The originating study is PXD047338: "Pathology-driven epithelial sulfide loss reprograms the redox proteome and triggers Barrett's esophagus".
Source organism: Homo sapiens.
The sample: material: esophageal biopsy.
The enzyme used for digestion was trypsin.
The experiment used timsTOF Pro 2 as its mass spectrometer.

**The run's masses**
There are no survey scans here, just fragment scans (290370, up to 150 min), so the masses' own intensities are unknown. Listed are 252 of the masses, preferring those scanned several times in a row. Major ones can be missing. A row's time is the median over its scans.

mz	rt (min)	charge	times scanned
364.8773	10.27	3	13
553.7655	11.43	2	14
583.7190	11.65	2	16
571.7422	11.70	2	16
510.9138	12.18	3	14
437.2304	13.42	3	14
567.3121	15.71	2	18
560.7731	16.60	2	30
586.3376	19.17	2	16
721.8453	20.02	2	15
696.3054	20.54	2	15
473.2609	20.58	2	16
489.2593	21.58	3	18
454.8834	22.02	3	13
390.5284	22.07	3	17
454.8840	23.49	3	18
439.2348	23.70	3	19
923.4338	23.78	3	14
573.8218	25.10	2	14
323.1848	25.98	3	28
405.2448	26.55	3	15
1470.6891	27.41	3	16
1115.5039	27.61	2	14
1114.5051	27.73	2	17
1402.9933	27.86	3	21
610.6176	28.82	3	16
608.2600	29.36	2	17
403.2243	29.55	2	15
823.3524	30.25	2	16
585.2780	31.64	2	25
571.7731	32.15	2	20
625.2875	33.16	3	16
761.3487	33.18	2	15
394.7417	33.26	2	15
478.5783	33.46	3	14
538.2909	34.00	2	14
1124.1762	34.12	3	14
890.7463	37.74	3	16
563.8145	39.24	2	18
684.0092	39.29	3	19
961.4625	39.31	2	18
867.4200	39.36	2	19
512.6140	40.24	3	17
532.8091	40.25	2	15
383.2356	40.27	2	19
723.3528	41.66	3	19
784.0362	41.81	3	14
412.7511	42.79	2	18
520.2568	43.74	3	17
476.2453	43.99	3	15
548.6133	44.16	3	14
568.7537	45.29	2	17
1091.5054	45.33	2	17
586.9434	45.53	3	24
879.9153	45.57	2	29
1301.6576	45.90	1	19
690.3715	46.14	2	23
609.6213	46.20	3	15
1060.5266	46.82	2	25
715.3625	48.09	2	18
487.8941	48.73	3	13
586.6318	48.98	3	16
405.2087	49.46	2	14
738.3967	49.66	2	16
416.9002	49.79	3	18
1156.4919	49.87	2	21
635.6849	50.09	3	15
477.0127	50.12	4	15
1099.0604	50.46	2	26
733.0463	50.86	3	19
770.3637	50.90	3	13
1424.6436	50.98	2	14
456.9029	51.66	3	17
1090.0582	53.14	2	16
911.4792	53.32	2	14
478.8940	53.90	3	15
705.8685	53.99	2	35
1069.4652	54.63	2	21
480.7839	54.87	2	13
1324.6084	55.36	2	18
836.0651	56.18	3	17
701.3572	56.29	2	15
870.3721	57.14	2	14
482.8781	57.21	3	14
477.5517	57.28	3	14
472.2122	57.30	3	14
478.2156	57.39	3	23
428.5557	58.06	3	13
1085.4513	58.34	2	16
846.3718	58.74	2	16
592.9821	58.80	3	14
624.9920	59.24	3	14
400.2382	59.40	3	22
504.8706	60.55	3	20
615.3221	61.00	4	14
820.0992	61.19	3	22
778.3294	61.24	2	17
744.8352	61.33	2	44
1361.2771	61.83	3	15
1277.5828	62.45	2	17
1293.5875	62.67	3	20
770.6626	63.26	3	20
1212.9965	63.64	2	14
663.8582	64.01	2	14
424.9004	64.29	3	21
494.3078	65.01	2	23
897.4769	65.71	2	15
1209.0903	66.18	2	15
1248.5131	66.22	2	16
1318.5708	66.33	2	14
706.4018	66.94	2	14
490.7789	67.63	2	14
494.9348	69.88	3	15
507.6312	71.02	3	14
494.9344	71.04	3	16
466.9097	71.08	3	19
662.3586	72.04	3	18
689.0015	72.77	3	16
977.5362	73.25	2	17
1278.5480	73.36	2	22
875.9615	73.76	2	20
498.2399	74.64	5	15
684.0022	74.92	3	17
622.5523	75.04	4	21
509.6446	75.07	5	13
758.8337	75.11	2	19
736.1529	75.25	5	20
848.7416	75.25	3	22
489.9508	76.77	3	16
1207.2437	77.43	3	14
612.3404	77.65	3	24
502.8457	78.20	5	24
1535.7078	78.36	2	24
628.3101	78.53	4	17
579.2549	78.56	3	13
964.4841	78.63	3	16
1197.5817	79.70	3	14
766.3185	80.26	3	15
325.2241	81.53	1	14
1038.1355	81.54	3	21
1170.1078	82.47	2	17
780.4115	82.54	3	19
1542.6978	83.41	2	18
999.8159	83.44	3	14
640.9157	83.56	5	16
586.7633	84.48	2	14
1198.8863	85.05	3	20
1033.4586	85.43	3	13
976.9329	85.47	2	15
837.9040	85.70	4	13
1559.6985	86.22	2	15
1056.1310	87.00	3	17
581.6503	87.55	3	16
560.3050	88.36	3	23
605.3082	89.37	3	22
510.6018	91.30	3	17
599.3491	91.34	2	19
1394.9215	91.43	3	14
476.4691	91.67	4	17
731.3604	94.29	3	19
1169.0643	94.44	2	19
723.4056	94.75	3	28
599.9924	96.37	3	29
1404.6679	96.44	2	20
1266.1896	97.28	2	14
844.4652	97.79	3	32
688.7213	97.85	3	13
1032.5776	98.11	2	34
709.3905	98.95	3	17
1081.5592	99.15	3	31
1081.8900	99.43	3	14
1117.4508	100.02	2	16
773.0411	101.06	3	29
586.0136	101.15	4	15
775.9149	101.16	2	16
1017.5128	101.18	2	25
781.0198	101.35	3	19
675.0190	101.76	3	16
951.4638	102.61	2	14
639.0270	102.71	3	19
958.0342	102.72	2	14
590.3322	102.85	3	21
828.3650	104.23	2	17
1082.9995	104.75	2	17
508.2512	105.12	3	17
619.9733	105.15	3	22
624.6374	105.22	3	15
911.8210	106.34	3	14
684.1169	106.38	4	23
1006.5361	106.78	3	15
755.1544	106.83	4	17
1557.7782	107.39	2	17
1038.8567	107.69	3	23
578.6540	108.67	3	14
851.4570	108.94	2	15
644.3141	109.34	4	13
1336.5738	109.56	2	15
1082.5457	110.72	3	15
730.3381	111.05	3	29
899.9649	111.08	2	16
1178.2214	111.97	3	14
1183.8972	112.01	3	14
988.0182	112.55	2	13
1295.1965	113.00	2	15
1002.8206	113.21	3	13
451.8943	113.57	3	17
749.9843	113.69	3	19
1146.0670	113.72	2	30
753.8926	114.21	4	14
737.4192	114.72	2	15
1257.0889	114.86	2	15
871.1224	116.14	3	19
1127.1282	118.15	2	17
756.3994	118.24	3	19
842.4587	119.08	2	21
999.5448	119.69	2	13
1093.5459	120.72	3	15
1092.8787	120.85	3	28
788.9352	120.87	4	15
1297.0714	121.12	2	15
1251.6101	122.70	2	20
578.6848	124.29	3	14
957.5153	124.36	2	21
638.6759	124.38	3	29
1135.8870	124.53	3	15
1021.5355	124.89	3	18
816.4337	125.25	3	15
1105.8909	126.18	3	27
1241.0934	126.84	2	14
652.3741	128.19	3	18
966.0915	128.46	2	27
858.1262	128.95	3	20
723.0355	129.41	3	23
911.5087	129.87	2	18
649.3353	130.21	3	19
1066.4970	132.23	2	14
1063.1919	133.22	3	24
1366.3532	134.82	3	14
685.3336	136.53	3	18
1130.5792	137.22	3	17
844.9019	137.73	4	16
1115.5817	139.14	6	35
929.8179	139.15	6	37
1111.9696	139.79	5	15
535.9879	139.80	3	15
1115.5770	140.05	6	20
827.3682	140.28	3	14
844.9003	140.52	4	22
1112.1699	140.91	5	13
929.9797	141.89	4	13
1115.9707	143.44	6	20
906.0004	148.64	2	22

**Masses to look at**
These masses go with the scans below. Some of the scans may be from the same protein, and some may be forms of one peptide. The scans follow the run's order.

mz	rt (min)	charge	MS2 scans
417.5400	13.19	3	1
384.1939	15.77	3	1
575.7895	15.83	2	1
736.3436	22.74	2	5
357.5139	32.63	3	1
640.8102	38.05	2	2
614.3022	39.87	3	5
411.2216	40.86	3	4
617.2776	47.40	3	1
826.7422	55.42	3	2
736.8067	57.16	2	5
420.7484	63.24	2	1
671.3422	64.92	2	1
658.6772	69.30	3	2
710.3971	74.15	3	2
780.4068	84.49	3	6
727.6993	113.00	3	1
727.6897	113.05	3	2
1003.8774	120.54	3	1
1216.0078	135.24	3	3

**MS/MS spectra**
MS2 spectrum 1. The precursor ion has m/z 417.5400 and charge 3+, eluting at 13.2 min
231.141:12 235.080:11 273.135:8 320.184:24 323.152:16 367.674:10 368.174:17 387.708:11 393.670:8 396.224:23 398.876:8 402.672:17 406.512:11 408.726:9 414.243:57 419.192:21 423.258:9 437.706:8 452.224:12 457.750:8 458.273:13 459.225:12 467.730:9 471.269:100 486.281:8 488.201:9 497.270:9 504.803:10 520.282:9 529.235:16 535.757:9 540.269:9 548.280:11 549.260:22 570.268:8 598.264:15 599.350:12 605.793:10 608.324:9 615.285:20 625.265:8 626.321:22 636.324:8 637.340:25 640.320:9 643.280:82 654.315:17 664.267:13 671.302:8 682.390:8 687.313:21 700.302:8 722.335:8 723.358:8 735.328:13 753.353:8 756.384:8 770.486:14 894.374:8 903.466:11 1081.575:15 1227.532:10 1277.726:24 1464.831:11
Ion assignments: y4 = 414.243 | y5 = 471.269 | y6 = 608.324 | b4 = 529.235 | b5 = 643.280 | b7++ = 419.192 | y10-H2O++ = 548.280 | b5-H2O = 625.265 | a2 = 273.135 | a5 = 615.285
Ranked matches:
#1 HYLDNHGPAAR, probability 90%

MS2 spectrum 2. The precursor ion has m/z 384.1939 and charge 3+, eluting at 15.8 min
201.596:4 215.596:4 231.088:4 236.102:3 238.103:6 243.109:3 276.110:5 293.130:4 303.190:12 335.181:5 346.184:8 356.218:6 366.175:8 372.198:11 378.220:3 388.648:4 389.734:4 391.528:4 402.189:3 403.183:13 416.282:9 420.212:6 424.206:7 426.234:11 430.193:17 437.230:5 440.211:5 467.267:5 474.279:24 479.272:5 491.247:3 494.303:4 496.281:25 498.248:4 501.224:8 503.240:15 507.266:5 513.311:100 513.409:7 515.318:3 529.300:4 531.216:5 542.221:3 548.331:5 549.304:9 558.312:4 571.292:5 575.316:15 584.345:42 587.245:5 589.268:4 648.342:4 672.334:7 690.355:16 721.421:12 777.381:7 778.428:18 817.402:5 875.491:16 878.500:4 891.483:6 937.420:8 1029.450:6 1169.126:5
Ion assignments: y4 = 513.311 | y5 = 584.345 | y6 = 721.421 | y7 = 778.428 | y8 = 875.491 | y4-NH3 = 496.281 | b5-CH4SO = 366.175
Ranked matches:
#1 M(ox)AGPGHAPLQR, probability 90%

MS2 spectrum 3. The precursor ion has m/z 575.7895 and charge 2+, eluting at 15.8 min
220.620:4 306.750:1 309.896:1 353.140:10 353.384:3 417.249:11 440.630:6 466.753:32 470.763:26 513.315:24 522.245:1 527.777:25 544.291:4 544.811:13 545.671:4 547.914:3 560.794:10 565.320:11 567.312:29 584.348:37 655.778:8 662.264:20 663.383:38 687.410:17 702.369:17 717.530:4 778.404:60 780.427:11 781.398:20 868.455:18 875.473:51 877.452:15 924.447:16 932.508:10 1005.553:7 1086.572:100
Same neutral mass as scan 2, in a different charge state and at about the same time. The peaks in common include that scan's y4, y5 and y8.
Ion assignments: y4 = 513.315 | y5 = 584.348 | y8 = 875.473 | y9 = 932.508 | y9++ = 466.753 | y5-NH3 = 567.312
Ranked matches:
#1 M(ox)AGPGHAPLQR, probability 90%

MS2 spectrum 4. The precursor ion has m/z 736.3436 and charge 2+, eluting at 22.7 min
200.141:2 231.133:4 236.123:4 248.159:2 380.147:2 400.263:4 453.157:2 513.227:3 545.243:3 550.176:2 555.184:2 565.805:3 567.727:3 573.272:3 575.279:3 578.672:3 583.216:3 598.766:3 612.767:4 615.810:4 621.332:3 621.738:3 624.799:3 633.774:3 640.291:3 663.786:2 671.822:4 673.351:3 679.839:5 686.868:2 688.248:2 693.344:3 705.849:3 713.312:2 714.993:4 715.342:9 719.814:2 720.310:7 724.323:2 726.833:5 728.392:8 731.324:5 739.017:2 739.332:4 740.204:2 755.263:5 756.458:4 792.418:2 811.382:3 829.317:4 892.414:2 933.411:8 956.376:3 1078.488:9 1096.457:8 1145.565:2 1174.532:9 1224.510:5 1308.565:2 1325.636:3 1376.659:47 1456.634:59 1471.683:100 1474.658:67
Ion assignments: nothing assigned
Ranked matches: none found

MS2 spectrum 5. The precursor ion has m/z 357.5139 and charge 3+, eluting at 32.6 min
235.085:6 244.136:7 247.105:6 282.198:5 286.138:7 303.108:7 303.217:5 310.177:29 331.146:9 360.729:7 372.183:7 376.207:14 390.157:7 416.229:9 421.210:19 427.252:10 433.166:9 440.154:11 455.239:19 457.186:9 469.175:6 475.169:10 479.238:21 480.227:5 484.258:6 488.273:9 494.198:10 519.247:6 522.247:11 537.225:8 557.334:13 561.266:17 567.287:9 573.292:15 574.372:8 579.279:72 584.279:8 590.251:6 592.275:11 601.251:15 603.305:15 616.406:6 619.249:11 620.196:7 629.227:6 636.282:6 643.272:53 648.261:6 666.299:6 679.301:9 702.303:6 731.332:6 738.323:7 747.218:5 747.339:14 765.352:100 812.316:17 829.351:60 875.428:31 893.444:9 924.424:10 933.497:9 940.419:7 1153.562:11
Ion assignments: y2 = 310.177 | y5 = 643.272 | y6 = 829.351 | b7 = 924.424 | y3-H2O = 421.210 | y5-CH4SO = 579.279 | y6-CH4SO = 765.352 | y7-CH4SO = 893.444 | y7-NH3 = 940.419 | b6-H2O++ = 372.183
Ranked matches:
#1 LKWGM(ox)EYK, probability 98%

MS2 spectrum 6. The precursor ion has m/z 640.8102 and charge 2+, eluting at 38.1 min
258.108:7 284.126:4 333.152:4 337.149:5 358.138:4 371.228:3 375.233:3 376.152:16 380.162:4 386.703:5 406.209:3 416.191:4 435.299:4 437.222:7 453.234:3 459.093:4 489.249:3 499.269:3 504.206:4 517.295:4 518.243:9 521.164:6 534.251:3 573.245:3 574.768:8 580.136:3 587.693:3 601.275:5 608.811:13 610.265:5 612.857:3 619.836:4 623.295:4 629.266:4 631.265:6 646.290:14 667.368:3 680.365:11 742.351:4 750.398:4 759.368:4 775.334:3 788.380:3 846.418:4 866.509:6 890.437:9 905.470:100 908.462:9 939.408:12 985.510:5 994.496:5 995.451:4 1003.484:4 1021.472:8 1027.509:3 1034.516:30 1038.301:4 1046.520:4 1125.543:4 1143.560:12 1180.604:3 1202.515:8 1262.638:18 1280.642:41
Ion assignments: y4 = 517.295 | y5 = 680.365 | y7 = 905.470 | y7++ = 453.234 | y8 = 1034.516 | b3 = 376.152 | b5 = 601.275 | y3-H2O = 371.228 | b3-H2O = 358.138 | precursor-CH4SO++ = 608.811 | internal-YQEL = 534.251 | internal-PQYQEL = 759.368
Ranked matches:
#1 M(ox)VEPQYQELK, probability 90%

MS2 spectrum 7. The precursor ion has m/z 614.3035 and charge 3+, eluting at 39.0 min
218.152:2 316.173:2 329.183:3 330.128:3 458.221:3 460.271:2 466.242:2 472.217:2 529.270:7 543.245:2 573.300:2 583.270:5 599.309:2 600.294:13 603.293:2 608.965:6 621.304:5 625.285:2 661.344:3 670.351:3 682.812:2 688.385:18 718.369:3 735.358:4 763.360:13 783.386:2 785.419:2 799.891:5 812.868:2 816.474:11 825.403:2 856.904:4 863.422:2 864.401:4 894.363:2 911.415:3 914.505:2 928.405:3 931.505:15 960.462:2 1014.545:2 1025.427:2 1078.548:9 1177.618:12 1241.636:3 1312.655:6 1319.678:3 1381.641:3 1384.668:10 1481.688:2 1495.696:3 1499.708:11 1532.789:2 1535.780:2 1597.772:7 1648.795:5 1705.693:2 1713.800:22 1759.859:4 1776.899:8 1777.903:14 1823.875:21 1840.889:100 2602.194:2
Ion assignments: y2 = 218.152 | y4 = 460.271 | y6 = 688.385 | y7 = 816.474 | y8 = 931.505 | y9 = 1078.548 | y10++ = 621.304 | y11 = 1312.655 | y14 = 1597.772 | y15++ = 856.904 | b4 = 458.221 | b5 = 529.270 | b6 = 600.294 | b7 = 763.360 | b9 = 1025.427 | b12 = 1381.641 | y3-H2O = 329.183 | y9-CH4SO = 1014.545 | y12-CH4SO = 1319.678 | y13-NH3 = 1481.688 | y15-CH4SO = 1648.795 | b6-NH3 = 583.270 | b12-NH3++ = 682.812 | precursor = 1840.889 | internal-DVD = 330.128
Ranked matches:
#1 KDVDAAYM(ox)S(fo)KVELEAK, probability 75%
#2 KDVDAAYM(ox)SK(fo)VELEAK, probability 10%
Too few site-determining ions to place the modification firmly.

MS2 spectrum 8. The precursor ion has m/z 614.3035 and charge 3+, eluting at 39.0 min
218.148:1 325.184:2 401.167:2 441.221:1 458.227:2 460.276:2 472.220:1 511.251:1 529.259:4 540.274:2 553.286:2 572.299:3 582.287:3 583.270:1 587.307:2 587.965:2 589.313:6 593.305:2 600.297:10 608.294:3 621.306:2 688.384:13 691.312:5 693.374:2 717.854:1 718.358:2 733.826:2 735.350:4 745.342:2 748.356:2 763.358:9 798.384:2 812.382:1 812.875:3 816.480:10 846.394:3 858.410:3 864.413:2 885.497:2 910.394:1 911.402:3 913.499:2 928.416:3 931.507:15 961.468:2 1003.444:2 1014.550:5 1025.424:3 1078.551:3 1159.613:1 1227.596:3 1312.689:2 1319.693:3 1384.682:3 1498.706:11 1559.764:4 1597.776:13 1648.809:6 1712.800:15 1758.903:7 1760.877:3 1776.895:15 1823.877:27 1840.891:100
Ion assignments: y2 = 218.148 | y4 = 460.276 | y5 = 589.313 | y6 = 688.384 | y7 = 816.480 | y8 = 931.507 | y9 = 1078.551 | y10++ = 621.306 | y13 = 1498.706 | y14 = 1597.776 | y15 = 1712.800 | b4 = 458.227 | b5 = 529.259 | b6 = 600.297 | b7 = 763.358 | b8 = 910.394 | b9 = 1025.424 | b12++ = 691.312 | b14++ = 812.382 | y5-NH3 = 572.299 | y8-H2O = 913.499 | y9-CH4SO = 1014.550 | y15-CH4SO = 1648.809 | b3-H2O = 325.184 | b5-H2O = 511.251 | b6-H2O = 582.287 | b6-NH3 = 583.270 | b7-H2O = 745.342 | b8-CH4SO = 846.394 | b14-CH4SO = 1559.764 | precursor-H2O+++ = 608.294 | precursor = 1840.891 | internal-DVDA = 401.167
Ranked matches:
#1 KDVDAAYM(ox)S(fo)KVELEAK, probability 80%
#2 KDVDAAYM(ox)SK(fo)VELEAK, probability 10%
Too few site-determining ions to place the modification firmly.

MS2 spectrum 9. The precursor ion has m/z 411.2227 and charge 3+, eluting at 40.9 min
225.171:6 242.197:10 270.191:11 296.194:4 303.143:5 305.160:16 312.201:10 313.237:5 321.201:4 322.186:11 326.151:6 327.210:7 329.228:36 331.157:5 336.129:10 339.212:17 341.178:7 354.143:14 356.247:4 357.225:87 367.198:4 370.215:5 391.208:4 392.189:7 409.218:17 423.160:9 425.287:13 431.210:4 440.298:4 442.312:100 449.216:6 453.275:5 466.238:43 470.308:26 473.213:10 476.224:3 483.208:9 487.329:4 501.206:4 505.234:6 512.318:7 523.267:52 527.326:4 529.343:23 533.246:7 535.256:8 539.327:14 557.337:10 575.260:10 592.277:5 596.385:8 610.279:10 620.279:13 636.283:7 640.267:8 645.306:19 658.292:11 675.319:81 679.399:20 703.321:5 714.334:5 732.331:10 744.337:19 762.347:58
Ion assignments: nothing assigned
Ranked matches: none found

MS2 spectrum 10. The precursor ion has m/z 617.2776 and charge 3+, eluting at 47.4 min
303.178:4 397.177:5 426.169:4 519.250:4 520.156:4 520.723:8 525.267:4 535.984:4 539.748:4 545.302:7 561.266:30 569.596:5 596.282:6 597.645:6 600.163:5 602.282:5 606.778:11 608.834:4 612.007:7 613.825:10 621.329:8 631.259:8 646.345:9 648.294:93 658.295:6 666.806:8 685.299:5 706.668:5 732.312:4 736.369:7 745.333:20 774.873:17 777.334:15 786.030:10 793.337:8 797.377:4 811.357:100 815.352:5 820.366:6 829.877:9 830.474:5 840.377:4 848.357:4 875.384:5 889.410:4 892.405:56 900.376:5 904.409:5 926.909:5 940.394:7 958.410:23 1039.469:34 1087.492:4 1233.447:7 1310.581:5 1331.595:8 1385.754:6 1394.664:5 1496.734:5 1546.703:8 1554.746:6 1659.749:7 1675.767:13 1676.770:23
Ion assignments: y2 = 303.178 | y4 = 561.266 | y5 = 648.294 | y6 = 811.357 | y7 = 958.410 | y10 = 1331.595 | y12 = 1546.703 | y13 = 1675.767 | b5 = 519.250 | b7 = 745.333 | b8 = 892.405 | b9 = 1039.469 | y5-NH3 = 631.259 | y6-H2O = 793.337 | y6-H2O++ = 397.177 | y8-H2O = 1087.492 | y13-NH3++ = 829.877 | b8-NH3 = 875.384 | y13 iso1 = 1676.770
Ranked matches:
#1 SSESKPEFFYSEEQR, probability 99%

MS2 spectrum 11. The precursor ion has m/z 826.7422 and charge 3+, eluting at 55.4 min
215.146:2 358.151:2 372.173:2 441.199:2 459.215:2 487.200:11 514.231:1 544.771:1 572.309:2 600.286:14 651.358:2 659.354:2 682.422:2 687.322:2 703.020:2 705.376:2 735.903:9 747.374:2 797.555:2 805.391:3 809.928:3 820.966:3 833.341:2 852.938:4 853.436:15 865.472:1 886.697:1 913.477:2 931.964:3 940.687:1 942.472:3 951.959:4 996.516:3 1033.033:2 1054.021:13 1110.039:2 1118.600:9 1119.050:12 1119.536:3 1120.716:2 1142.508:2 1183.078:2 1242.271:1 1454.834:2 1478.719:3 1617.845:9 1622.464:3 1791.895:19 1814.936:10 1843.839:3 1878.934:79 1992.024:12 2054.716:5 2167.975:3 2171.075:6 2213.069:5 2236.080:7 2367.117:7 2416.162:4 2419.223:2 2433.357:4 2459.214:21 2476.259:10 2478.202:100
Ion assignments: y6 = 682.422 | y14++ = 735.903 | y15 = 1617.845 | y16++ = 852.938 | y17 = 1791.895 | y18 = 1878.934 | y19 = 1992.024 | y19++ = 996.516 | y20++ = 1054.021 | y20+++ = 703.020 | y21 = 2236.080 | y22++ = 1183.078 | b3 = 372.173 | b4 = 487.200 | b5 = 600.286 | b6 = 687.322 | y18-CH4SO = 1814.936 | y21-NH3++ = 1110.039 | precursor = 2478.202
Ranked matches:
#1 LEEDISSSM(ox)TNSTAASRPPVTLR, probability 90%

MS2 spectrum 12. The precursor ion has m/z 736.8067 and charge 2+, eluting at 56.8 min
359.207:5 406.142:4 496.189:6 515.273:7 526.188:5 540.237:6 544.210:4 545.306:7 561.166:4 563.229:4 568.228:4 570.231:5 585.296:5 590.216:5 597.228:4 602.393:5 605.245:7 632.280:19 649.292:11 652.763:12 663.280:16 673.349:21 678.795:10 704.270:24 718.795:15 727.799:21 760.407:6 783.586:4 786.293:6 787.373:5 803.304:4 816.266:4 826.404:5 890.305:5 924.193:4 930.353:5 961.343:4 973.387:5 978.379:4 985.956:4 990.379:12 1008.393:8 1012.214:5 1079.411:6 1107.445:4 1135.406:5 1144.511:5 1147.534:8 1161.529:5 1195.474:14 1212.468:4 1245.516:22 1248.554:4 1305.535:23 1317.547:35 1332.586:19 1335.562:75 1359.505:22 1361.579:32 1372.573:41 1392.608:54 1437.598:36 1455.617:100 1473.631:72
Ion assignments: nothing assigned
Ranked matches: no confident match

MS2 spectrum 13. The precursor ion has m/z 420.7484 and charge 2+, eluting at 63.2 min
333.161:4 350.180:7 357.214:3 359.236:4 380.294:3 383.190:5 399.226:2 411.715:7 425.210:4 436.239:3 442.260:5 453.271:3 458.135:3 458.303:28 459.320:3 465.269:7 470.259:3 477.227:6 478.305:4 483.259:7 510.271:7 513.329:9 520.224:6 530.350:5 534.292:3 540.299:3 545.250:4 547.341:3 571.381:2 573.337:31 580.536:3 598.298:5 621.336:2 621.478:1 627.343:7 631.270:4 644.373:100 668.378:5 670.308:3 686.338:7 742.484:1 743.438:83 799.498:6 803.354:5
Ion assignments: y3 = 359.236 | y4 = 458.303 | y5 = 573.337 | y6 = 644.373 | y7 = 743.438 | b4 = 383.190 | y6-NH3 = 627.343
Ranked matches:
#1 PVADVLAR, probability 99%

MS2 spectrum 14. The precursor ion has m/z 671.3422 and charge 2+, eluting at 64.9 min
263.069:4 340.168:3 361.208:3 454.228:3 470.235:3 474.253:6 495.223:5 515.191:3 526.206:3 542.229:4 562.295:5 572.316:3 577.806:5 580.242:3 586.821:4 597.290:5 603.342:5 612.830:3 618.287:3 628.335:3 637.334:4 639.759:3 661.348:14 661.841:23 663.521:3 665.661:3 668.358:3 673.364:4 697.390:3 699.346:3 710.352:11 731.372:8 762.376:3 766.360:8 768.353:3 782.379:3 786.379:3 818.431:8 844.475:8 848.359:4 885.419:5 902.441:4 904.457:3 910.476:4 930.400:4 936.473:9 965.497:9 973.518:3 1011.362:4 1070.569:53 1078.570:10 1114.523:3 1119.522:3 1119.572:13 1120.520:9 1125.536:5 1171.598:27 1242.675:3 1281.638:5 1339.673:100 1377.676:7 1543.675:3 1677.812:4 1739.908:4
Ion assignments: nothing assigned
Ranked matches: no confident match

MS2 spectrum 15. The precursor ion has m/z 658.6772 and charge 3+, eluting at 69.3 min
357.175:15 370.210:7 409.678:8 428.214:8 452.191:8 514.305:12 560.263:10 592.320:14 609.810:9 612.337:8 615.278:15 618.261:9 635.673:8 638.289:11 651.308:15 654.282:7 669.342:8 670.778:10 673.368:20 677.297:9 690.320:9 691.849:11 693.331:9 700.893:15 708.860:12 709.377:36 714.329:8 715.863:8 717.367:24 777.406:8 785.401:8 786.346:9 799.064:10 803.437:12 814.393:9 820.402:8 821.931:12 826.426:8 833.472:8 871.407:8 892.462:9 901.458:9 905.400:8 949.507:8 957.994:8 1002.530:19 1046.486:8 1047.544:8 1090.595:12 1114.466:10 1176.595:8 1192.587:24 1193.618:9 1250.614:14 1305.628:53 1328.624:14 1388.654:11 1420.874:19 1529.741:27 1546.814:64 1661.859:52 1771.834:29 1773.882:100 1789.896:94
Ion assignments: y8 = 949.507 | y10 = 1192.587 | y12++ = 717.367 | y13 = 1546.814 | y14 = 1661.859 | y15 = 1789.896 | b4 = 428.214 | y12-NH3++ = 708.860 | internal-LQD = 357.175
Ranked matches:
#1 ALQDLQLDQGNQKDFIK, probability 90%

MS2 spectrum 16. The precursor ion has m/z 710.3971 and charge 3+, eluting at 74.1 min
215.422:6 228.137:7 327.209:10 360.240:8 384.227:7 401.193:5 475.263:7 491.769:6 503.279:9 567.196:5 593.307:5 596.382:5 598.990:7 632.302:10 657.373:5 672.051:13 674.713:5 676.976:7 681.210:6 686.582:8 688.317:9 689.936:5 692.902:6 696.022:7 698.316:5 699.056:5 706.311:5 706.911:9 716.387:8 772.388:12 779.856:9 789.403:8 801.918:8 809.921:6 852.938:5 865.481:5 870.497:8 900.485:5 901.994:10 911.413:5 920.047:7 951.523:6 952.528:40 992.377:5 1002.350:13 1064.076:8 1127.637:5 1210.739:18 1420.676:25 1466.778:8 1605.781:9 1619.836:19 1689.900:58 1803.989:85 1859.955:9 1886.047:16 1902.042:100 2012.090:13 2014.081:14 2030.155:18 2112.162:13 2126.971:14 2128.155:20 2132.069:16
Ion assignments: y3 = 360.240 | y4 = 475.263 | y14++ = 809.921 | y15 = 1689.900 | y16++ = 901.994 | y17 = 1902.042 | y17++ = 951.523 | b2 = 228.137 | b3 = 327.209 | y18-H2O = 2012.090 | internal-LAAQ = 384.227
Ranked matches:
#1 VQVLAAQLLSDM(ox)KLQDGKR, probability 90%

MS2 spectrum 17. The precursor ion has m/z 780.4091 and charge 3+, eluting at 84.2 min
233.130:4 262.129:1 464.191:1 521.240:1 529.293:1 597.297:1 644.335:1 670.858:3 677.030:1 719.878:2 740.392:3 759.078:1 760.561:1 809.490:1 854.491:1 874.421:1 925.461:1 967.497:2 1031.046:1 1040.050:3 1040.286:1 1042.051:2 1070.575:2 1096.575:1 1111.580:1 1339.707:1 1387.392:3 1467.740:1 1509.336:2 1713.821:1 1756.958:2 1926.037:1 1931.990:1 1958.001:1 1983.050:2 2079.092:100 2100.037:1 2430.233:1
Ion assignments: y9 = 1070.575 | y12 = 1339.707 | y20 = 2079.092 | y20++ = 1040.050 | a2 = 233.130 | precursor-CH4SO+++ = 759.078
Ranked matches:
#1 M(ox)IPGGLSEAKPATPEIQEIVDK, probability 35%

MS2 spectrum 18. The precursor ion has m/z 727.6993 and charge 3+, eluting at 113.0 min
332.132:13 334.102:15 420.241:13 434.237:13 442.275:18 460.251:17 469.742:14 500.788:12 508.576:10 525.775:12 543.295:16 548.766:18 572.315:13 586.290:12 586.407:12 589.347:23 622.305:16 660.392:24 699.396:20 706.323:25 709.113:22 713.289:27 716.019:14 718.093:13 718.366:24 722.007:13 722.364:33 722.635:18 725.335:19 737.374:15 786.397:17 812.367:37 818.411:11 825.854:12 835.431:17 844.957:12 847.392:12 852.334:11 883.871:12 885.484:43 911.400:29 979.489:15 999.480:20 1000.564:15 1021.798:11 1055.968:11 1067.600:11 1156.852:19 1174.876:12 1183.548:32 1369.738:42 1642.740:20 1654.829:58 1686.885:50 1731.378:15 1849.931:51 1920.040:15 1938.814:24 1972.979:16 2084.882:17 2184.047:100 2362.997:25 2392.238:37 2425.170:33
Ion assignments: y5 = 713.289 | y6 = 812.367 | y9++ = 548.766 | y10 = 1183.548 | b5 = 586.290 | b7 = 786.397 | b8 = 885.484 | b10++ = 543.295 | b13 = 1369.738 | b8-H2O++ = 434.237 | b10-H2O = 1067.600
Ranked matches:
#1 TDRNVISVLSGQVVEM(ox)FDR, probability 90%

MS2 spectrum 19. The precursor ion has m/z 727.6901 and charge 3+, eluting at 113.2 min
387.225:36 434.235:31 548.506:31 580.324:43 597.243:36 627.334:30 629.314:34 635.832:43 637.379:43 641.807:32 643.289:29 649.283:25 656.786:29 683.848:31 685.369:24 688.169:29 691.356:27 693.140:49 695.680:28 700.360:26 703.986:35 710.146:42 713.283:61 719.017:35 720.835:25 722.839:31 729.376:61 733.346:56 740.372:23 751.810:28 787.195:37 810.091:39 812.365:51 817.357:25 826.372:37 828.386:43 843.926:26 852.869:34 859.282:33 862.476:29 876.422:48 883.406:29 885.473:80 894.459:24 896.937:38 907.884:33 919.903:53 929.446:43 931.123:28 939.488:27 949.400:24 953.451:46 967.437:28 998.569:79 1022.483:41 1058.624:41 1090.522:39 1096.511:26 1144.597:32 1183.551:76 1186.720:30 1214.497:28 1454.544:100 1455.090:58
Same precursor as scan 18 and at about the same time. Shared peaks include that scan's b8, y5, y6 and y10.
Ion assignments: y5 = 713.283 | y6 = 812.365 | y9 = 1096.511 | y10 = 1183.551 | b8 = 885.473 | b9 = 998.569 | b12++ = 635.832 | b13++ = 685.369 | y13-NH3++ = 733.346 | b8-H2O++ = 434.235 | b12-NH3++ = 627.334 | internal-SVLS = 387.225
Ranked matches:
#1 TDRNVISVLSGQVVEM(ox)FDR, probability 90%

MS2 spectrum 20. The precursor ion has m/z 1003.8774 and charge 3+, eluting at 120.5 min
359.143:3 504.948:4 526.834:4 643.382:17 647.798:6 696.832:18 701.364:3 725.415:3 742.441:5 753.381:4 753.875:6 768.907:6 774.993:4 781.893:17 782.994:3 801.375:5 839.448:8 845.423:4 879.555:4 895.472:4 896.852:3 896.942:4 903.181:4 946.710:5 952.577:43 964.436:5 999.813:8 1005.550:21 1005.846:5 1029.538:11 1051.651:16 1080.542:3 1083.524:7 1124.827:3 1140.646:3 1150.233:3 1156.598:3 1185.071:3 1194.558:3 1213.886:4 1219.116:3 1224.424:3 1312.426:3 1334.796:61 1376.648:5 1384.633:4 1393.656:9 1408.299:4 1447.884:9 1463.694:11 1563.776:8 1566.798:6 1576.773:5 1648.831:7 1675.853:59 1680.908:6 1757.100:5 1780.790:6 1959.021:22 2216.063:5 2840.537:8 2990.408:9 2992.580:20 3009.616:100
Ion assignments: y7 = 643.382 | y8 = 742.441 | y10 = 952.577 | y11 = 1051.651 | y14 = 1334.796 | y15 = 1447.884 | y18 = 1757.100 | b7 = 801.375 | b13 = 1463.694 | b14++ = 781.893 | b15 = 1675.853 | b18 = 1959.021 | b19++ = 1029.538 | y8-NH3 = 725.415
Ranked matches:
#1 GIPM(ox)EKEPEPEPIVLPSVVPLVPAGTVAK, probability 90%

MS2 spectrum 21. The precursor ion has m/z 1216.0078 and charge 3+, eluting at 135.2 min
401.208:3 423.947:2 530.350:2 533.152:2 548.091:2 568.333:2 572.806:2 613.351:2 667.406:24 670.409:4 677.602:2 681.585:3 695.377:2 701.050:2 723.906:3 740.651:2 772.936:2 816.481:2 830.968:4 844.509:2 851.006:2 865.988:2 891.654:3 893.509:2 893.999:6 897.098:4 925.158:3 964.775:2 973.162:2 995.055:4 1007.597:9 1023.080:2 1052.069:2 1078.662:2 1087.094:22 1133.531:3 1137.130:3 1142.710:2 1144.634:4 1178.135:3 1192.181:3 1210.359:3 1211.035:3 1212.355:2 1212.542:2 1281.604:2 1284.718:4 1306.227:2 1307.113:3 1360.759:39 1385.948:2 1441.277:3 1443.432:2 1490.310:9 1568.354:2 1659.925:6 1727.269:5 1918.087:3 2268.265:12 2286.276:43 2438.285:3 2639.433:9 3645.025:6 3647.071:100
Ion assignments: y7 = 667.406 | y11 = 1007.597 | y15 = 1360.759 | y17++ = 772.936 | y38+++ = 1144.634 | b4 = 401.208 | b17 = 1659.925 | b22++ = 1023.080 | b24++ = 1087.094 | b25 = 2286.276 | b26++ = 1192.181 | b28++ = 1284.718 | b29 = 2639.433 | b33++ = 1490.310 | y10-NH3 = 893.509 | y30-NH3++ = 1306.227 | b12-H2O++ = 572.806 | b19-NH3++ = 893.999 | b25-H2O = 2268.265 | precursor-NH3+++ = 1210.359
Ranked matches:
#1 TIEGLRGPPPSGIATLVSGIAGGAIPGQAPGSVPGPGLVK, probability 90%

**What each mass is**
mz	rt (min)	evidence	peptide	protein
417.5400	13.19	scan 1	HYLDNHGPAAR	GDPD3
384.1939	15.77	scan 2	M(ox)AGPGHAPLQR	FAM83G
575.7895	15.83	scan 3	M(ox)AGPGHAPLQR	FAM83G
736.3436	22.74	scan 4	unknown	-
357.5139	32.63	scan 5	LKWGM(ox)EYK	SNRPF
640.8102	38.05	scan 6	M(ox)VEPQYQELK	PIR
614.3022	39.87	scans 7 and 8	KDVDAAYM(ox)S(fo)KVELEAK (site uncertain)	KRT7 (or a close relative)
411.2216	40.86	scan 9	unknown	-
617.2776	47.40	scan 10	SSESKPEFFYSEEQR	FAM83G
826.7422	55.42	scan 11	LEEDISSSM(ox)TNSTAASRPPVTLR	PCBP2
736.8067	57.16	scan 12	unknown	-
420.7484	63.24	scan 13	PVADVLAR	FAM83G
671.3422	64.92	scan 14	unknown	-
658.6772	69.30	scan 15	ALQDLQLDQGNQKDFIK	LZTFL1
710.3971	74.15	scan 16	VQVLAAQLLSDM(ox)KLQDGKR	MEAK7
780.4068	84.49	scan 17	M(ox)IPGGLSEAKPATPEIQEIVDK (only a guess)	CSTA, if the peptide is right
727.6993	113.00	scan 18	TDRNVISVLSGQVVEM(ox)FDR	FAM83G
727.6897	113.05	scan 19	TDRNVISVLSGQVVEM(ox)FDR	FAM83G
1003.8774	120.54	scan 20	GIPM(ox)EKEPEPEPIVLPSVVPLVPAGTVAK	FAM83G
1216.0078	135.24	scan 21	TIEGLRGPPPSGIATLVSGIAGGAIPGQAPGSVPGPGLVK	DCTN1

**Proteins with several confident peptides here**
- Scans 2, 3, 10, 13, 18, 19 and 20: 5 peptides of Protein FAM83G (FAM83G, A6ND36). These scans cover residues 18-32, 280-298, 314-342, 511-518 and 546-556 of its 823 residues.